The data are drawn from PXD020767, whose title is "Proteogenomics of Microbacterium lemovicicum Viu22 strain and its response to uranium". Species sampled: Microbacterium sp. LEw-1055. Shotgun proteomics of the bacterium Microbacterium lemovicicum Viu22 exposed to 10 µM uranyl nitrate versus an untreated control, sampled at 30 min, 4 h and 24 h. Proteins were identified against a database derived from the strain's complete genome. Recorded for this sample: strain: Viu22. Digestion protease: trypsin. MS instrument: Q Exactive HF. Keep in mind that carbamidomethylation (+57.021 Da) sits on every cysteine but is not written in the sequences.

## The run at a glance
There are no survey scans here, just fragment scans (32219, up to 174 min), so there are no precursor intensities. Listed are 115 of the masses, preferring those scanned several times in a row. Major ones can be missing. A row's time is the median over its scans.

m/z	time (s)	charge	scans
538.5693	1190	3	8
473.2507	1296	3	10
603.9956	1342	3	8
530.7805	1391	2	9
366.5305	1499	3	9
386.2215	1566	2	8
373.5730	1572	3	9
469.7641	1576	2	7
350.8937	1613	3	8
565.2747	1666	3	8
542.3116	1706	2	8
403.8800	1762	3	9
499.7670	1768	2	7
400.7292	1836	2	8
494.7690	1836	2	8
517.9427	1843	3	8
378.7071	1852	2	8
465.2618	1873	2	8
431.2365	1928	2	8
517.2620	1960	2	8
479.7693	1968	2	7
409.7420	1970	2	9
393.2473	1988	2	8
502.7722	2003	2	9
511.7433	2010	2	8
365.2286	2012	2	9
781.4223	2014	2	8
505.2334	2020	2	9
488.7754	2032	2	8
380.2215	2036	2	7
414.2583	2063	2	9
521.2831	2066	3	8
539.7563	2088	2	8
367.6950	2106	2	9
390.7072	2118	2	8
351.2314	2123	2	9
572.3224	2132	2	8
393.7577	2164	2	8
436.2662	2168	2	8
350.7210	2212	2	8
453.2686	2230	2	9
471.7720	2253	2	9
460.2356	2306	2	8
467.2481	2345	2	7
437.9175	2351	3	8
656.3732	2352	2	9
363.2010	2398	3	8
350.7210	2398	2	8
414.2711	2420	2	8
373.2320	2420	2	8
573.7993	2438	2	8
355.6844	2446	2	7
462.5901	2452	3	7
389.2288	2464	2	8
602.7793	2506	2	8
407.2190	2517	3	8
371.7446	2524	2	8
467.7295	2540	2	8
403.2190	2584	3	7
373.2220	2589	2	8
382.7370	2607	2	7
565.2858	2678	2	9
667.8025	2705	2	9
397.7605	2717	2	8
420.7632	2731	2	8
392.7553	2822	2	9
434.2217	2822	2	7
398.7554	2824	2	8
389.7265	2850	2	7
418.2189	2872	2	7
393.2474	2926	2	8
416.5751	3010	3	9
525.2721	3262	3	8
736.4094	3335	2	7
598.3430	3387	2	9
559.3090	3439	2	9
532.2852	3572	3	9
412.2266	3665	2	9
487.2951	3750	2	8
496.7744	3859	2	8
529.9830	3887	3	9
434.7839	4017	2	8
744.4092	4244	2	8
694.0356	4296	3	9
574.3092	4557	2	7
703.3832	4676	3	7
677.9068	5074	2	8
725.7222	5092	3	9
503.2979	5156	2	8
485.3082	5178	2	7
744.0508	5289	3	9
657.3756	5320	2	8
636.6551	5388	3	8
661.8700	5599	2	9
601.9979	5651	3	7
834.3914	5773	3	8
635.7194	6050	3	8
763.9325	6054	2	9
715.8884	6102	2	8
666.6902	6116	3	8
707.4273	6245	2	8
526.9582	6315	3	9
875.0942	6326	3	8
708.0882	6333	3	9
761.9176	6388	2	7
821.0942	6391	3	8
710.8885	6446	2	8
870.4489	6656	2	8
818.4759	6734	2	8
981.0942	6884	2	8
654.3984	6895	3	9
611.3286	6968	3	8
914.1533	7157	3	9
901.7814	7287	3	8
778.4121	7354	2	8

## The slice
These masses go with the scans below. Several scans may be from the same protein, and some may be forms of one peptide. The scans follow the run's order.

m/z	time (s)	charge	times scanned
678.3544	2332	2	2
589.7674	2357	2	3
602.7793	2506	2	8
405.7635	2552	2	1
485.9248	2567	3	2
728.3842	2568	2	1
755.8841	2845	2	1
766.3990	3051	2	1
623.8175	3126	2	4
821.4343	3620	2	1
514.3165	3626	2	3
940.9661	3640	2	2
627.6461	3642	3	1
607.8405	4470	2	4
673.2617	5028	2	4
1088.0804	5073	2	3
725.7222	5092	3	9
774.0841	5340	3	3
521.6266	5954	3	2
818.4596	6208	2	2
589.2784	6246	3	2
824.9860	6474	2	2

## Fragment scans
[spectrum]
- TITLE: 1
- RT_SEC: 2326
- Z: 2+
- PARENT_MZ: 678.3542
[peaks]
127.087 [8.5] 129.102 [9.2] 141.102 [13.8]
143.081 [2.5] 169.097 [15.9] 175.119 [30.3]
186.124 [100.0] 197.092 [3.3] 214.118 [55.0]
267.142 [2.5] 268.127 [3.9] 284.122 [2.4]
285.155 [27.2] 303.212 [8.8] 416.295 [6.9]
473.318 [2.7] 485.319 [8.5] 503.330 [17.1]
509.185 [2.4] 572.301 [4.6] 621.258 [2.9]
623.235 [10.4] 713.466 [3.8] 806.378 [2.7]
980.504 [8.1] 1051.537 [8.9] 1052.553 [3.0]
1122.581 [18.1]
Peptide call: not identified

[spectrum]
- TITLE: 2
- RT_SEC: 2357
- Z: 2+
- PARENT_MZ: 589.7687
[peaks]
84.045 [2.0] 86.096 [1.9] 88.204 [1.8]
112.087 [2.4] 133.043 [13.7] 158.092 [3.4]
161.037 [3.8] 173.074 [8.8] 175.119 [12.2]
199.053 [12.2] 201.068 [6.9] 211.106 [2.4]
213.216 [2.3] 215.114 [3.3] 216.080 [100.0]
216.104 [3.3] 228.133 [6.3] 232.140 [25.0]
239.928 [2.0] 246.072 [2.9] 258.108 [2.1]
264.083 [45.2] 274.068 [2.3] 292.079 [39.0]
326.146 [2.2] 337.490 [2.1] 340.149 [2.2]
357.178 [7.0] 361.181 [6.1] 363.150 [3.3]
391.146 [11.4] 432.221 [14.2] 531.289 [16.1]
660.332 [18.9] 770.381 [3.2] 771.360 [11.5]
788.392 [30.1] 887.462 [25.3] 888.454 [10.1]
Peptide call: CMVQEVAEGR (99%)
Source protein: Succinate dehydrogenase flavoprotein subunit (NS220_07595, A0A147EXT3, Microbacterium testaceum)
Matched peaks: 175.119 is y1, 232.140 is y2, 361.181 is y3, 432.221 is y4, 531.289 is y5, 660.332 is y6, 788.392 is y7, 887.462 is y8, 292.079 is b2, 391.146 is b3, 158.092 is y1-NH3, 215.114 is y2-NH3, 770.381 is y7-H2O, 771.360 is y7-NH3, 274.068 is b2-H2O, 133.043 is a1, 264.083 is a2, 363.150 is a3, 228.133 is internal VQ, 258.108 is internal QE, 357.178 is internal VQE, 84.045 is imm(E-H2O), 112.087 is imm(R-NH3)

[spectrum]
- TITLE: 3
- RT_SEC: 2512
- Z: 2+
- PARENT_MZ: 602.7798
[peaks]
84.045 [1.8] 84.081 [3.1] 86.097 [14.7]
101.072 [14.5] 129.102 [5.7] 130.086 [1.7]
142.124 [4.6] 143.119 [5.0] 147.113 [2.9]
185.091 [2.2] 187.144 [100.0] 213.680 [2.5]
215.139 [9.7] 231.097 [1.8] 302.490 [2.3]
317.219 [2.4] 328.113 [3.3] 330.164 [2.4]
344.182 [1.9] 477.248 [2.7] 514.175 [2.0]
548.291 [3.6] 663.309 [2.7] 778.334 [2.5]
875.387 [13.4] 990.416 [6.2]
Peptide call: TIDPDDACGLK (99%)
Matched peaks: 147.113 is y1, 317.219 is y3, 477.248 is y4, 548.291 is y5, 663.309 is y6, 778.334 is y7, 875.387 is y8, 990.416 is y9, 215.139 is b2, 330.164 is b3, 129.102 is y1-H2O, 130.086 is y1-NH3, 187.144 is a2, 328.113 is internal DPD, 84.081 is imm(K-NH3), 86.097 is imm(L/I)

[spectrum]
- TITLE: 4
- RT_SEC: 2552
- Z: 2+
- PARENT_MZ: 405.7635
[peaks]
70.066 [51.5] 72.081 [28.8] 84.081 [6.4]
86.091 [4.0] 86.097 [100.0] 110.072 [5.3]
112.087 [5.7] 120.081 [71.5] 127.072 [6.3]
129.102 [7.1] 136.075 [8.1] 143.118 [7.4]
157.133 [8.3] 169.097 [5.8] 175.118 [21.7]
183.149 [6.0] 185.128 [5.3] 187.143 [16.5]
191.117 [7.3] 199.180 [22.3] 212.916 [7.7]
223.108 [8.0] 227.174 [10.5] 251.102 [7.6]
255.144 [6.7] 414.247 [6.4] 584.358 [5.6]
Peptide call: LLAVAAPR (85%)
Matched peaks: 175.118 is y1, 414.247 is y4, 584.358 is y6, 227.174 is b2, 255.144 is y2-NH3, 199.180 is a2, 157.133 is internal LA-CO, 169.097 is internal AP, 185.128 is internal LA, 70.066 is imm(P), 72.081 is imm(V), 86.097 is imm(L/I), 112.087 is imm(R-NH3)

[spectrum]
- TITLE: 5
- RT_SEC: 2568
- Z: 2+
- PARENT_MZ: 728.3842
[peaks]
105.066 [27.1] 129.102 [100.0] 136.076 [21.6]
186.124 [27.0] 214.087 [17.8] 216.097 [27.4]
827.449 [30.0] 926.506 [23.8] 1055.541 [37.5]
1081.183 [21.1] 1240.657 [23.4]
Peptide call: SQGKEVAYYVVGR (90%)
Matched peaks: 827.449 is y7, 926.506 is y8, 1055.541 is y9, 1240.657 is y11, 216.097 is b2, 186.124 is internal GK, 136.076 is imm(Y)

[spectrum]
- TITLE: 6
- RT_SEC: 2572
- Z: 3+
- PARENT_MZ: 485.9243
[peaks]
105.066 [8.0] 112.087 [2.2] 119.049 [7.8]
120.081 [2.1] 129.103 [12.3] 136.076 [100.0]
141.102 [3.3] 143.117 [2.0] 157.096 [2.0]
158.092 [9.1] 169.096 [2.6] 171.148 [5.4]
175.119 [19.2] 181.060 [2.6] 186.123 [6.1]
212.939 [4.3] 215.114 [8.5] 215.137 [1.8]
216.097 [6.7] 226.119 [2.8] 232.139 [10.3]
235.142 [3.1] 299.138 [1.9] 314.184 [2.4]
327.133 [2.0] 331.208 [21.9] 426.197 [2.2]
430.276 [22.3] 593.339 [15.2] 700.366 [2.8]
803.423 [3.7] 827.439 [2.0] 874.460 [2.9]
Peptide call: SQGKEVAYYVVGR (99%)
Matched peaks: 175.119 is y1, 232.139 is y2, 331.208 is y3, 430.276 is y4, 593.339 is y5, 827.439 is y7, 216.097 is b2, 700.366 is b7, 158.092 is y1-NH3, 215.114 is y2-NH3, 314.184 is y3-NH3, 129.103 is internal VG-CO, 157.096 is internal VG, 186.123 is internal GK, 299.138 is internal YY-CO, 327.133 is internal YY, 112.087 is imm(R-NH3), 136.076 is imm(Y)

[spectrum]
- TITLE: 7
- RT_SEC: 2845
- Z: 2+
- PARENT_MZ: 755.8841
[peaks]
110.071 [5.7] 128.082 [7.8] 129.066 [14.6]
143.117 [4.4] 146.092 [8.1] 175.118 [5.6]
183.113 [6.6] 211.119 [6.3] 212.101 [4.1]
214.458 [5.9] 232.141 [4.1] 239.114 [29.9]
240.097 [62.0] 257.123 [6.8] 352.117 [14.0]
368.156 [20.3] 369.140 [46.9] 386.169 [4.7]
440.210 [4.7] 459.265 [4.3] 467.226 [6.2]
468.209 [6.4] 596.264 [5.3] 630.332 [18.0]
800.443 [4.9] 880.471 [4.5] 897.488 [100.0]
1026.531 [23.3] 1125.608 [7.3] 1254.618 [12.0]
Peptide call: QQEVEPGLGNGGLGR (99%)
Matched peaks: 175.118 is y1, 232.141 is y2, 459.265 is y5, 630.332 is y7, 800.443 is y9, 897.488 is y10, 1026.531 is y11, 1125.608 is y12, 257.123 is b2, 386.169 is b3, 880.471 is y10-NH3, 239.114 is b2-H2O, 240.097 is b2-NH3, 368.156 is b3-H2O, 369.140 is b3-NH3, 467.226 is b4-H2O, 468.209 is b4-NH3, 596.264 is b5-H2O

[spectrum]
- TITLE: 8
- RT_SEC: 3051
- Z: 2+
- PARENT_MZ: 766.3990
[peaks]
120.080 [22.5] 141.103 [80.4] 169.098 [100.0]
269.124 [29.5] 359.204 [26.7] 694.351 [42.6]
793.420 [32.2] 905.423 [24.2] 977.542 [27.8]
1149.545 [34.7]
Peptide call: APASNNALVAYTPSR (90%)
Matched peaks: 359.204 is y3, 694.351 is y6, 793.420 is y7, 977.542 is y9, 169.098 is b2, 141.103 is a2

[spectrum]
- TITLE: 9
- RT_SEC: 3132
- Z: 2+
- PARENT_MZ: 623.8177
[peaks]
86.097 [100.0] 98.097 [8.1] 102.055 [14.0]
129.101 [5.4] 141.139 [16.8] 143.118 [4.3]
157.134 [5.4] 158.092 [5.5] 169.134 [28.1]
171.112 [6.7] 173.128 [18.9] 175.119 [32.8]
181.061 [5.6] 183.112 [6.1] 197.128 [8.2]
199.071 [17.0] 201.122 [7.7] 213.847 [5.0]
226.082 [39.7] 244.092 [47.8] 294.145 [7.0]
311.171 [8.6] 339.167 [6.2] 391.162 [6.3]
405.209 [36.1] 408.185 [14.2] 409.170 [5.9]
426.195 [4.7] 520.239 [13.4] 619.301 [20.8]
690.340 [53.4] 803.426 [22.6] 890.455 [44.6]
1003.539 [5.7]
Peptide call: ENLSIAVDTER (98%)
Source protein: a variant or close relative of Dihydrolipoamide acetyltransferase component of pyruvate dehydrogenase complex (MTE01_15340, A0A4Y3QKW4, Microbacterium testaceum)
Matched peaks: 175.119 is y1, 405.209 is y3, 520.239 is y4, 619.301 is y5, 690.340 is y6, 803.426 is y7, 890.455 is y8, 1003.539 is y9, 244.092 is b2, 158.092 is y1-NH3, 226.082 is b2-H2O, 339.167 is b3-H2O, 426.195 is b4-H2O, 102.055 is a1, 143.118 is internal AV-CO, 171.112 is internal AV, 173.128 is internal LS-CO, 183.112 is internal LS-H2O, 201.122 is internal LS, 86.097 is imm(L/I)

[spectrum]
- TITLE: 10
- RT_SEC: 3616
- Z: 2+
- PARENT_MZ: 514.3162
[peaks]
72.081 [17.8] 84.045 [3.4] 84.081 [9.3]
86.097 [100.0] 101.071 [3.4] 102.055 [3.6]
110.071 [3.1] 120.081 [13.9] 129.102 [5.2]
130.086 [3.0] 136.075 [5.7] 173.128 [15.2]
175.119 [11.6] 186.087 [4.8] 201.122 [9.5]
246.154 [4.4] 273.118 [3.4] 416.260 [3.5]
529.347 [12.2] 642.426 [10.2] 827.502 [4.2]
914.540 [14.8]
Peptide call: ISGQLIQLR (99%)
Matched peaks: 175.119 is y1, 416.260 is y3, 529.347 is y4, 642.426 is y5, 827.502 is y7, 914.540 is y8, 201.122 is b2, 173.128 is a2, 186.087 is internal GQ, 273.118 is internal SGQ, 84.045 is imm(Q-NH3), 86.097 is imm(L/I), 101.071 is imm(Q)

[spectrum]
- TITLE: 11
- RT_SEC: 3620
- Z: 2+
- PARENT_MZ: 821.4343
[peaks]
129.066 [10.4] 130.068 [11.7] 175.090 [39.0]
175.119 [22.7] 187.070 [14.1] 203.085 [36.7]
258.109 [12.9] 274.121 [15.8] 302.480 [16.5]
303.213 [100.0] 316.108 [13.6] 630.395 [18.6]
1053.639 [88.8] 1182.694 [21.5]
Peptide call: MAAGEEPLNVVIDKR (99%)
Matched peaks: 175.119 is y1, 303.213 is y2, 630.395 is y5, 1053.639 is y9, 1182.694 is y10, 203.085 is b2, 274.121 is b3, 175.090 is a2, 129.066 is internal AG, 187.070 is internal GE, 258.109 is internal AGE

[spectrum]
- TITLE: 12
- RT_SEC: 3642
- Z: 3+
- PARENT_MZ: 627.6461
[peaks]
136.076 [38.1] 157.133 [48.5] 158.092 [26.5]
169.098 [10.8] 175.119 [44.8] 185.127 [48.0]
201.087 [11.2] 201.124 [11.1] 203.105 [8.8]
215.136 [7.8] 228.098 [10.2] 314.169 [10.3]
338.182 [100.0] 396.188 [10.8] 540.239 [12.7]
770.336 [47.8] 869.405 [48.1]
Peptide call: LAEVSPATGSVVTESDYR (90%)
Matched peaks: 175.119 is y1, 338.182 is y2, 540.239 is y4, 770.336 is y6, 869.405 is y7, 185.127 is b2, 314.169 is b3, 158.092 is y1-NH3, 157.133 is a2, 169.098 is internal PA, 201.087 is internal AE, 201.124 is internal VT, 136.076 is imm(Y)

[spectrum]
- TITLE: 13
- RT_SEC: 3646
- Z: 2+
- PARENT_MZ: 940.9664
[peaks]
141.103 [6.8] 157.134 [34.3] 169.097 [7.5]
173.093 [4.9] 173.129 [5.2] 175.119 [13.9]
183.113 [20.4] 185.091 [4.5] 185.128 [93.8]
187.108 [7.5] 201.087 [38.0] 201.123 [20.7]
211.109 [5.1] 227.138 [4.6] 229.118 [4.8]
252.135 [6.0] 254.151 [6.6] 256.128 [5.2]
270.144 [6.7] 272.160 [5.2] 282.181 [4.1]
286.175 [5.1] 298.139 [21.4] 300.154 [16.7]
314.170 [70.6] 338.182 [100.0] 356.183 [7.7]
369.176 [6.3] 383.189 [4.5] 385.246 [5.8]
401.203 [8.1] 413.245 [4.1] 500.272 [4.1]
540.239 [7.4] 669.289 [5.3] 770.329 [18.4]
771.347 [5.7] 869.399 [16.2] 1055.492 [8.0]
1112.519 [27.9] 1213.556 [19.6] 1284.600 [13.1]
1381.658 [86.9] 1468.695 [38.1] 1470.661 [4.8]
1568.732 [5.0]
The same neutral mass as scan 12, in a different charge state and at about the same time. Shared peaks include that scan's b2, b3, y1, y2, y4, y6 and y7.
Peptide call: LAEVSPATGSVVTESDYR (99%)
Matched peaks: 175.119 is y1, 338.182 is y2, 540.239 is y4, 669.289 is y5, 770.329 is y6, 869.399 is y7, 1055.492 is y9, 1112.519 is y10, 1213.556 is y11, 1284.600 is y12, 1381.658 is y13, 1468.695 is y14, 185.128 is b2, 314.170 is b3, 413.245 is b4, 500.272 is b5, 157.134 is a2, 286.175 is a3, 385.246 is a4, 141.103 is internal PA-CO, 169.097 is internal PA, 173.093 is internal AT, 173.129 is internal VT-CO, 183.113 is internal VT-H2O, 185.091 is internal SP, 187.108 is internal VS, 201.087 is internal AE, 201.123 is internal VT, 211.109 is internal EV-H2O, 229.118 is internal EV, 252.135 is internal PAT-H2O, 256.128 is internal SPA, 270.144 is internal PAT, 300.154 is internal AEV

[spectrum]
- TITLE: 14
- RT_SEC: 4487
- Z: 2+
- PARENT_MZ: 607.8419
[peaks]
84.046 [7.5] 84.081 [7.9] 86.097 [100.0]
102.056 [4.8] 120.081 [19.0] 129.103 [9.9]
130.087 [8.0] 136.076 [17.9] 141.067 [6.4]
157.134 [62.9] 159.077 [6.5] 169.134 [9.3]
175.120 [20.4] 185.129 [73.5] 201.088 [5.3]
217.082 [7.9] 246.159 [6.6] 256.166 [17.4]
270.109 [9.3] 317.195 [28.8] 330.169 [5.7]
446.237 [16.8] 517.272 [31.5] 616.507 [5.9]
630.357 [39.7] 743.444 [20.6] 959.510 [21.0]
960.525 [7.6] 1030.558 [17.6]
Peptide call: LAASEILAEARA (99%)
Matched peaks: 246.159 is y2, 317.195 is y3, 446.237 is y4, 517.272 is y5, 630.357 is y6, 743.444 is y7, 959.510 is y9, 1030.558 is y10, 185.129 is b2, 256.166 is b3, 157.134 is a2, 141.067 is internal AS-H2O, 159.077 is internal AS, 201.088 is internal AE, 217.082 is internal SE, 330.169 is internal SEI, 84.046 is imm(E-H2O), 86.097 is imm(L/I), 102.056 is imm(E)

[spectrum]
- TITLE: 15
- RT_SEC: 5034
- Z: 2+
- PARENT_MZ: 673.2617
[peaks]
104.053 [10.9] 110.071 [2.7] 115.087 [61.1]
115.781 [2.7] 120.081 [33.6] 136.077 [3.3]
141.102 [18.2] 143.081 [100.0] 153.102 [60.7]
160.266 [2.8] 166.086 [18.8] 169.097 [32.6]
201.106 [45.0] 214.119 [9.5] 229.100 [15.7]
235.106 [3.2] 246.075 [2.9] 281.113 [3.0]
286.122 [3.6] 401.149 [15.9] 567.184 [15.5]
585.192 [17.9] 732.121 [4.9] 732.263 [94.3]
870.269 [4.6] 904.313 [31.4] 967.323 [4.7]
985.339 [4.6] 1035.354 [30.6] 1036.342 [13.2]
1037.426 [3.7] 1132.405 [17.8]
Peptide call: none found

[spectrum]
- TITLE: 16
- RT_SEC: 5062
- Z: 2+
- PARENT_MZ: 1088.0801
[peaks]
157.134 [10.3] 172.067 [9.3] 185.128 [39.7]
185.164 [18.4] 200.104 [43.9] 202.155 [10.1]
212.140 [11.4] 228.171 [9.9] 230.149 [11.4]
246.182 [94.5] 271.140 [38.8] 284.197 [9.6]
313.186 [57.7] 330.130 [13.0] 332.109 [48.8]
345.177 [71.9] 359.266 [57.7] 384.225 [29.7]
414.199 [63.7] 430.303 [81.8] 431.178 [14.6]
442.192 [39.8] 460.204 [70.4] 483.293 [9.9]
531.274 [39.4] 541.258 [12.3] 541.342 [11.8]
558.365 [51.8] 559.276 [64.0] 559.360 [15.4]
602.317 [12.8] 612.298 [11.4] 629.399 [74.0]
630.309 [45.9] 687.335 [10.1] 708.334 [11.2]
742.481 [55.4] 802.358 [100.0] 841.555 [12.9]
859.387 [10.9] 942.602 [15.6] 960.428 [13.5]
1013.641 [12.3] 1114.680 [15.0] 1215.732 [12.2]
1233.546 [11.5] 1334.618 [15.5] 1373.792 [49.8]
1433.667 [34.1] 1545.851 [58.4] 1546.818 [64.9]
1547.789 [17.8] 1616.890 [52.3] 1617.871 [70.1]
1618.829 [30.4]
Peptide call: KTDDVAGDGTTTATVLAQALVK (99%)
Matched peaks: 246.182 is y2, 359.266 is y3, 430.303 is y4, 558.365 is y5, 629.399 is y6, 742.481 is y7, 841.555 is y8, 942.602 is y9, 1013.641 is y10, 1114.680 is y11, 1215.732 is y12, 1373.792 is y14, 1545.851 is y16, 1616.890 is y17, 230.149 is b2, 345.177 is b3, 460.204 is b4, 559.276 is b5, 630.309 is b6, 687.335 is b7, 802.358 is b8, 859.387 is b9, 960.428 is b10, 1233.546 is b13, 1334.618 is b14, 1433.667 is b15, 228.171 is y2-H2O, 541.342 is y5-NH3, 212.140 is b2-H2O, 442.192 is b4-H2O, 541.258 is b5-H2O, 612.298 is b6-H2O, 708.334 is b15-H2O^2, 202.155 is a2, 531.274 is a5, 602.317 is a6, 157.134 is internal LA-CO, 185.128 is internal LA, 200.104 is internal AQ, 271.140 is internal AQA, 284.197 is internal VLA, 313.186 is internal LAQ, 330.130 is internal DDV, 332.109 is internal TDD, 384.225 is internal LAQA, 431.178 is internal TDDV

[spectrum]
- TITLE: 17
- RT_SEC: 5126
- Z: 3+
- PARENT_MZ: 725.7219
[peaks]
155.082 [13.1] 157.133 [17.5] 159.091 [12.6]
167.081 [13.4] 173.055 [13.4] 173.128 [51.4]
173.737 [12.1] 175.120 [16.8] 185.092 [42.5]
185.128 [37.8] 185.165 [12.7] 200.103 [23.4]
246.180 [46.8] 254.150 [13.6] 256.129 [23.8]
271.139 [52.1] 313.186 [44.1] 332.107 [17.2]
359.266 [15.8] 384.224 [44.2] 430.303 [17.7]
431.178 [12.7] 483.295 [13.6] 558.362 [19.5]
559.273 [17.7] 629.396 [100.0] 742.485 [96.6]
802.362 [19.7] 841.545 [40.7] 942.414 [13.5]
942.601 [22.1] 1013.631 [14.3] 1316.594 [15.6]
The same neutral mass as scan 16, at another charge. Shared peaks include that scan's y3, y4, y5, y6, y7, y8, y9 and y10.
Peptide call: KTDDVAGDGTTTATVLAQALVK (99%)
Matched peaks: 246.180 is y2, 359.266 is y3, 430.303 is y4, 558.362 is y5, 629.396 is y6, 742.485 is y7, 841.545 is y8, 942.601 is y9, 1013.631 is y10, 559.273 is b5, 802.362 is b8, 271.139 is b5-H2O^2, 942.414 is b10-H2O, 1316.594 is b14-H2O, 157.133 is internal LA-CO, 173.055 is internal GD, 185.128 is internal LA, 200.103 is internal AQ, 313.186 is internal LAQ, 332.107 is internal TDD, 384.224 is internal LAQA, 431.178 is internal TDDV

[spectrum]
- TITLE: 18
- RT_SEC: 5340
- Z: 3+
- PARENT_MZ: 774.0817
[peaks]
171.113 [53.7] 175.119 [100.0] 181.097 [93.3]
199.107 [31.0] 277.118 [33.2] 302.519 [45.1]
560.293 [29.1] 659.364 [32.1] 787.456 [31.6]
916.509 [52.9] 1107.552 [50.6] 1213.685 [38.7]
Peptide call: RFQQVYVGEPTVEDTVAILR (90%)
Source protein: ATP-dependent chaperone ClpB (DC432_03450, A0A2T7WW17, Microbacterium testaceum)
Matched peaks: 175.119 is y1, 787.456 is y7, 916.509 is y8, 1213.685 is y11, 560.293 is b4, 659.364 is b5, 1107.552 is b9, 171.113 is internal VA, 181.097 is internal PT-H2O, 199.107 is internal PT

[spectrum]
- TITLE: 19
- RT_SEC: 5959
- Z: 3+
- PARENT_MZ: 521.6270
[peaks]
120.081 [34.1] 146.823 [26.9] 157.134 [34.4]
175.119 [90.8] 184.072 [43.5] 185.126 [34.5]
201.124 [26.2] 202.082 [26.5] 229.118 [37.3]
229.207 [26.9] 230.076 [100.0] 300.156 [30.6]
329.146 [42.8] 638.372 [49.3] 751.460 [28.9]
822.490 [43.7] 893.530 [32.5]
Peptide call: NDVLDIAAIAAIAHR (99%)
Matched peaks: 175.119 is y1, 638.372 is y6, 751.460 is y7, 822.490 is y8, 893.530 is y9, 230.076 is b2, 329.146 is b3, 202.082 is a2, 157.134 is internal IA-CO, 185.126 is internal IA, 201.124 is internal LD-CO, 229.118 is internal LD, 300.156 is internal DIA

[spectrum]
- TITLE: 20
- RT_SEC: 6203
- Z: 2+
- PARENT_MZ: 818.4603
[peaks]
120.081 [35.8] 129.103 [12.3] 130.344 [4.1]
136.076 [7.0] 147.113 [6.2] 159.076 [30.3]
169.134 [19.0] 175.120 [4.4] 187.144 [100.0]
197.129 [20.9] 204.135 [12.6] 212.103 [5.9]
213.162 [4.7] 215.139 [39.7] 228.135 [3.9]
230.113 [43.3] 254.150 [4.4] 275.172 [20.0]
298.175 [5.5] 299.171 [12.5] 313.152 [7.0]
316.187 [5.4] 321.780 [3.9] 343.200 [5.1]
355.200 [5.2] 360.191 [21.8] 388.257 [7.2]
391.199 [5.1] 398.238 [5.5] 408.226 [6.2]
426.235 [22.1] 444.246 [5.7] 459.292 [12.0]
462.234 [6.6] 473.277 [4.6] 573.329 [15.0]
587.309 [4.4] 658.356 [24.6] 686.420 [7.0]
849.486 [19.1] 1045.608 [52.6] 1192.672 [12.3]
Peptide call: TLTGAFPVYLNAIAGK (99%)
Matched peaks: 147.113 is y1, 204.135 is y2, 275.172 is y3, 388.257 is y4, 459.292 is y5, 686.420 is y7, 849.486 is y8, 1045.608 is y10, 1192.672 is y11, 215.139 is b2, 316.187 is b3, 444.246 is b5, 129.103 is y1-H2O, 197.129 is b2-H2O, 298.175 is b3-H2O, 355.200 is b4-H2O, 426.235 is b5-H2O, 187.144 is a2, 159.076 is internal TG, 212.103 is internal TGA-H2O, 228.135 is internal LN, 230.113 is internal TGA, 299.171 is internal LNA, 343.200 is internal LTGA, 360.191 is internal PVY, 391.199 is internal YLN, 462.234 is internal YLNA, 473.277 is internal PVYL, 658.356 is internal PVYLNA, 120.081 is imm(F), 136.076 is imm(Y)

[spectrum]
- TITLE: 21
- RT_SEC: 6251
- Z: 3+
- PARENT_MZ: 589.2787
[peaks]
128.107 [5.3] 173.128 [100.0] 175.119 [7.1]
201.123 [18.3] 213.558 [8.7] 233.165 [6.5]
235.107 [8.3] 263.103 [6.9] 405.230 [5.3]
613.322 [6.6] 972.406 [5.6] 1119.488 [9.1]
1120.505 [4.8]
Peptide call: SLADFLFDDEHAMVR (90%)
Source protein: ATP-dependent chaperone ClpB (DC432_03450, A0A2T7WW17, Microbacterium testaceum)
Matched peaks: 175.119 is y1, 405.230 is y3, 613.322 is y5, 972.406 is y8, 1119.488 is y9, 201.123 is b2, 173.128 is a2, 235.107 is internal DF-CO, 263.103 is internal DF

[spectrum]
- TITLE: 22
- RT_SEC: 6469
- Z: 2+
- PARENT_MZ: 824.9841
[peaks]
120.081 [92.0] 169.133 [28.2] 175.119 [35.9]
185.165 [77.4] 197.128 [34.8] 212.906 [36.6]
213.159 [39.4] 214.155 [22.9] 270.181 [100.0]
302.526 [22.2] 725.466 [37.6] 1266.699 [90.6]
Peptide call: VIGIPSEIDGAVPLLR (90%)
Matched peaks: 175.119 is y1, 725.466 is y7, 1266.699 is y12, 213.159 is b2, 270.181 is b3, 185.165 is a2, 169.133 is internal VP-CO, 197.128 is internal VP

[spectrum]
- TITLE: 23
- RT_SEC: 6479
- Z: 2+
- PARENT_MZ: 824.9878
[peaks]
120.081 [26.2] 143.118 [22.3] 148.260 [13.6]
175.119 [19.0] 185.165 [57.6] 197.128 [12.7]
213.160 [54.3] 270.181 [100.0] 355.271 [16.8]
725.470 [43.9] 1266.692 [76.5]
Same precursor as scan 22 and at about the same time. Shared peaks include scan 22's b2, b3, y1 and y7.
Peptide call: VIGIPSEIDGAVPLLR (90%)
Matched peaks: 175.119 is y1, 725.470 is y7, 213.160 is b2, 270.181 is b3, 185.165 is a2, 197.128 is internal VP

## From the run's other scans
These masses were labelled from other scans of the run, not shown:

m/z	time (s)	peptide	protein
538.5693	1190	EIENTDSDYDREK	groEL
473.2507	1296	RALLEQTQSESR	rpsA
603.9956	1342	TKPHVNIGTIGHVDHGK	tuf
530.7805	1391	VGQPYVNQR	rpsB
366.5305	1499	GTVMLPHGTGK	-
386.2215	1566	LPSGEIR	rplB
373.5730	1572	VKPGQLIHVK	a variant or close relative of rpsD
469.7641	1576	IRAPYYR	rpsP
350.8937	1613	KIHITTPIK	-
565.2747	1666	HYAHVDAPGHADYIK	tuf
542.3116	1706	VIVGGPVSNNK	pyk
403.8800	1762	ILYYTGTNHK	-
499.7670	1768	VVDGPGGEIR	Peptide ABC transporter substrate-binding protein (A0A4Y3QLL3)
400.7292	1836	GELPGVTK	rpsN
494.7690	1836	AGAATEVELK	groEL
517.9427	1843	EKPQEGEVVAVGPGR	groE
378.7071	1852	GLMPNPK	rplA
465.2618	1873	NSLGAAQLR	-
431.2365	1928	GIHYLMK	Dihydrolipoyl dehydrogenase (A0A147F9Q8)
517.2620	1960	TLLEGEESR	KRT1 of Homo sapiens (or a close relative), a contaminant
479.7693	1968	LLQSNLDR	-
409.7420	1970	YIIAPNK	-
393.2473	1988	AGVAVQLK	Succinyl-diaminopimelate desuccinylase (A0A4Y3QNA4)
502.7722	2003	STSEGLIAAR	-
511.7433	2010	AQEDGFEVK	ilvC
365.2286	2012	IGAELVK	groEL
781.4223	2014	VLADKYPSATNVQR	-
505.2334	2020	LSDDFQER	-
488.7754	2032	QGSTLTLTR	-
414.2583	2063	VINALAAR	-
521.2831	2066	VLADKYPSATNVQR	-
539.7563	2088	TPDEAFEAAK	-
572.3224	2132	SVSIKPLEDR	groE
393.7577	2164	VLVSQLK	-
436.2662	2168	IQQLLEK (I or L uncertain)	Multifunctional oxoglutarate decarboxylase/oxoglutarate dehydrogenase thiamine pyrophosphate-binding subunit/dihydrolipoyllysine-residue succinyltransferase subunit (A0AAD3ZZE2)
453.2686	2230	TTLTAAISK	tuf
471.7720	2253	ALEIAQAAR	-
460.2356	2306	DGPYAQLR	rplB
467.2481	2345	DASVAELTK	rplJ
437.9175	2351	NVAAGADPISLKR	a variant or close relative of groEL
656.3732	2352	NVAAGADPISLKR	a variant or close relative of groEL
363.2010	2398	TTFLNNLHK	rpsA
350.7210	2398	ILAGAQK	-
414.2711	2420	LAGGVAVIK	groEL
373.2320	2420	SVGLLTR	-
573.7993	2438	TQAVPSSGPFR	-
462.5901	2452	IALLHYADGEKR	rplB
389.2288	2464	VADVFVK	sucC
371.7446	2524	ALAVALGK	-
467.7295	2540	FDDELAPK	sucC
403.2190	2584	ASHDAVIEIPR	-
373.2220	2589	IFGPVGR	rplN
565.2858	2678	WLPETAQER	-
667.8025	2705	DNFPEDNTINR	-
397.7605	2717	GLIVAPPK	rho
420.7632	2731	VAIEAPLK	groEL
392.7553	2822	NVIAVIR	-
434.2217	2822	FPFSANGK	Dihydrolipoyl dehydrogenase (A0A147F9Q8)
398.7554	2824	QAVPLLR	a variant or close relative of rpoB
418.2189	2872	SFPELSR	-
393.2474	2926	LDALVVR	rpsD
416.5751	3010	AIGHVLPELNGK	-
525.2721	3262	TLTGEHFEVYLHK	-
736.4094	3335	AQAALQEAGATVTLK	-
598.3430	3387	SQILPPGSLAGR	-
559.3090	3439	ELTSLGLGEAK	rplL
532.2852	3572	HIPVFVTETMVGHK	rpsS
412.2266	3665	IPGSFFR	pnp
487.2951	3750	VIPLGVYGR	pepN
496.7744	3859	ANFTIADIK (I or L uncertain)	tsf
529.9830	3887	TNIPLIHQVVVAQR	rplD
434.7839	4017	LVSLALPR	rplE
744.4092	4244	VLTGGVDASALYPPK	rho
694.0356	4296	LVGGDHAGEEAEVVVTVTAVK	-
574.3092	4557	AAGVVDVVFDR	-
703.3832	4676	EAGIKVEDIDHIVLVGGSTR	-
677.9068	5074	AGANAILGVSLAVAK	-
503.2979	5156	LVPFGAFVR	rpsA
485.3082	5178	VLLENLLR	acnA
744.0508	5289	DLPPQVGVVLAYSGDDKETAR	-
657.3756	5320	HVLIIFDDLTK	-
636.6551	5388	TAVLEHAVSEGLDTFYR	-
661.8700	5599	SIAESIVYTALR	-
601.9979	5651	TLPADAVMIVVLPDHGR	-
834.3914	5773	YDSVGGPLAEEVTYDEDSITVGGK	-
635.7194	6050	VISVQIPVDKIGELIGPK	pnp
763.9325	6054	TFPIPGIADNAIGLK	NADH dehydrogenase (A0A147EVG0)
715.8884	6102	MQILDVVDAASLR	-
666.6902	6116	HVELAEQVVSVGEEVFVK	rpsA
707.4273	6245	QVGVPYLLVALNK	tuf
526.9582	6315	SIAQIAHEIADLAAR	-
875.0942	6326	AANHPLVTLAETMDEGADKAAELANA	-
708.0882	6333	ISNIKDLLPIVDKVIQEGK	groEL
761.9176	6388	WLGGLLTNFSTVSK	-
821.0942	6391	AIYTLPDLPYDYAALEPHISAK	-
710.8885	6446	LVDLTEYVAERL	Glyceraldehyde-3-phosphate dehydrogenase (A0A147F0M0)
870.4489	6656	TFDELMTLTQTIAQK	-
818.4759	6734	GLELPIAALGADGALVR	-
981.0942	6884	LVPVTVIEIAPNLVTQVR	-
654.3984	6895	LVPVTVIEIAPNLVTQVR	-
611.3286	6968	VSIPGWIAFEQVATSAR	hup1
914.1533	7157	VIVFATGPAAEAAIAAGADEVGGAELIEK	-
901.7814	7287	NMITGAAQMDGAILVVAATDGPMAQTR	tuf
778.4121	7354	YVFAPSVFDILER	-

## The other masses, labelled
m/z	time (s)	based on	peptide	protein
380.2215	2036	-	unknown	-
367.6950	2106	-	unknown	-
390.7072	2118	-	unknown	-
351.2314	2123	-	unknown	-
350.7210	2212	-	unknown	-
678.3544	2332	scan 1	unknown	-
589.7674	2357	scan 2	CMVQEVAEGR	Succinate dehydrogenase flavoprotein subunit (A0A147EXT3)
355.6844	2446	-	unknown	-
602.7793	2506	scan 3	TIDPDDACGLK	-
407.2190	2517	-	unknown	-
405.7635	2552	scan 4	LLAVAAPR	-
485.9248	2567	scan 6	SQGKEVAYYVVGR	-
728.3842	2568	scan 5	SQGKEVAYYVVGR	-
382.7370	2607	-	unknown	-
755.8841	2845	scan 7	QQEVEPGLGNGGLGR	-
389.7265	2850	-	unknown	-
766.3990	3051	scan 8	APASNNALVAYTPSR	-
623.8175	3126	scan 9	ENLSIAVDTER	a variant or close relative of Dihydrolipoamide acetyltransferase component of pyruvate dehydrogenase complex (A0A4Y3QKW4)
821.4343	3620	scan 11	MAAGEEPLNVVIDKR	-
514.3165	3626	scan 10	ISGQLIQLR	-
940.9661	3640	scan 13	LAEVSPATGSVVTESDYR	-
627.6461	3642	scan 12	LAEVSPATGSVVTESDYR	-
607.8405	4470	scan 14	LAASEILAEARA	-
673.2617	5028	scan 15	unknown	-
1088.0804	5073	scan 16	KTDDVAGDGTTTATVLAQALVK	-
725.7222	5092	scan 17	KTDDVAGDGTTTATVLAQALVK	-
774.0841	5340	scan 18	RFQQVYVGEPTVEDTVAILR	ATP-dependent chaperone ClpB (A0A2T7WW17)
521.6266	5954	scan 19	NDVLDIAAIAAIAHR	-
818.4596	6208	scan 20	TLTGAFPVYLNAIAGK	-
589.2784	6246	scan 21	SLADFLFDDEHAMVR	ATP-dependent chaperone ClpB (A0A2T7WW17)
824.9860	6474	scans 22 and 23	VIGIPSEIDGAVPLLR	-

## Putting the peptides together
- Scans 18 and 21: 2 peptides of ATP-dependent chaperone ClpB (DC432_03450, A0A2T7WW17, Microbacterium testaceum). These scans cover residues 187-206 and 472-486 of its 732 residues.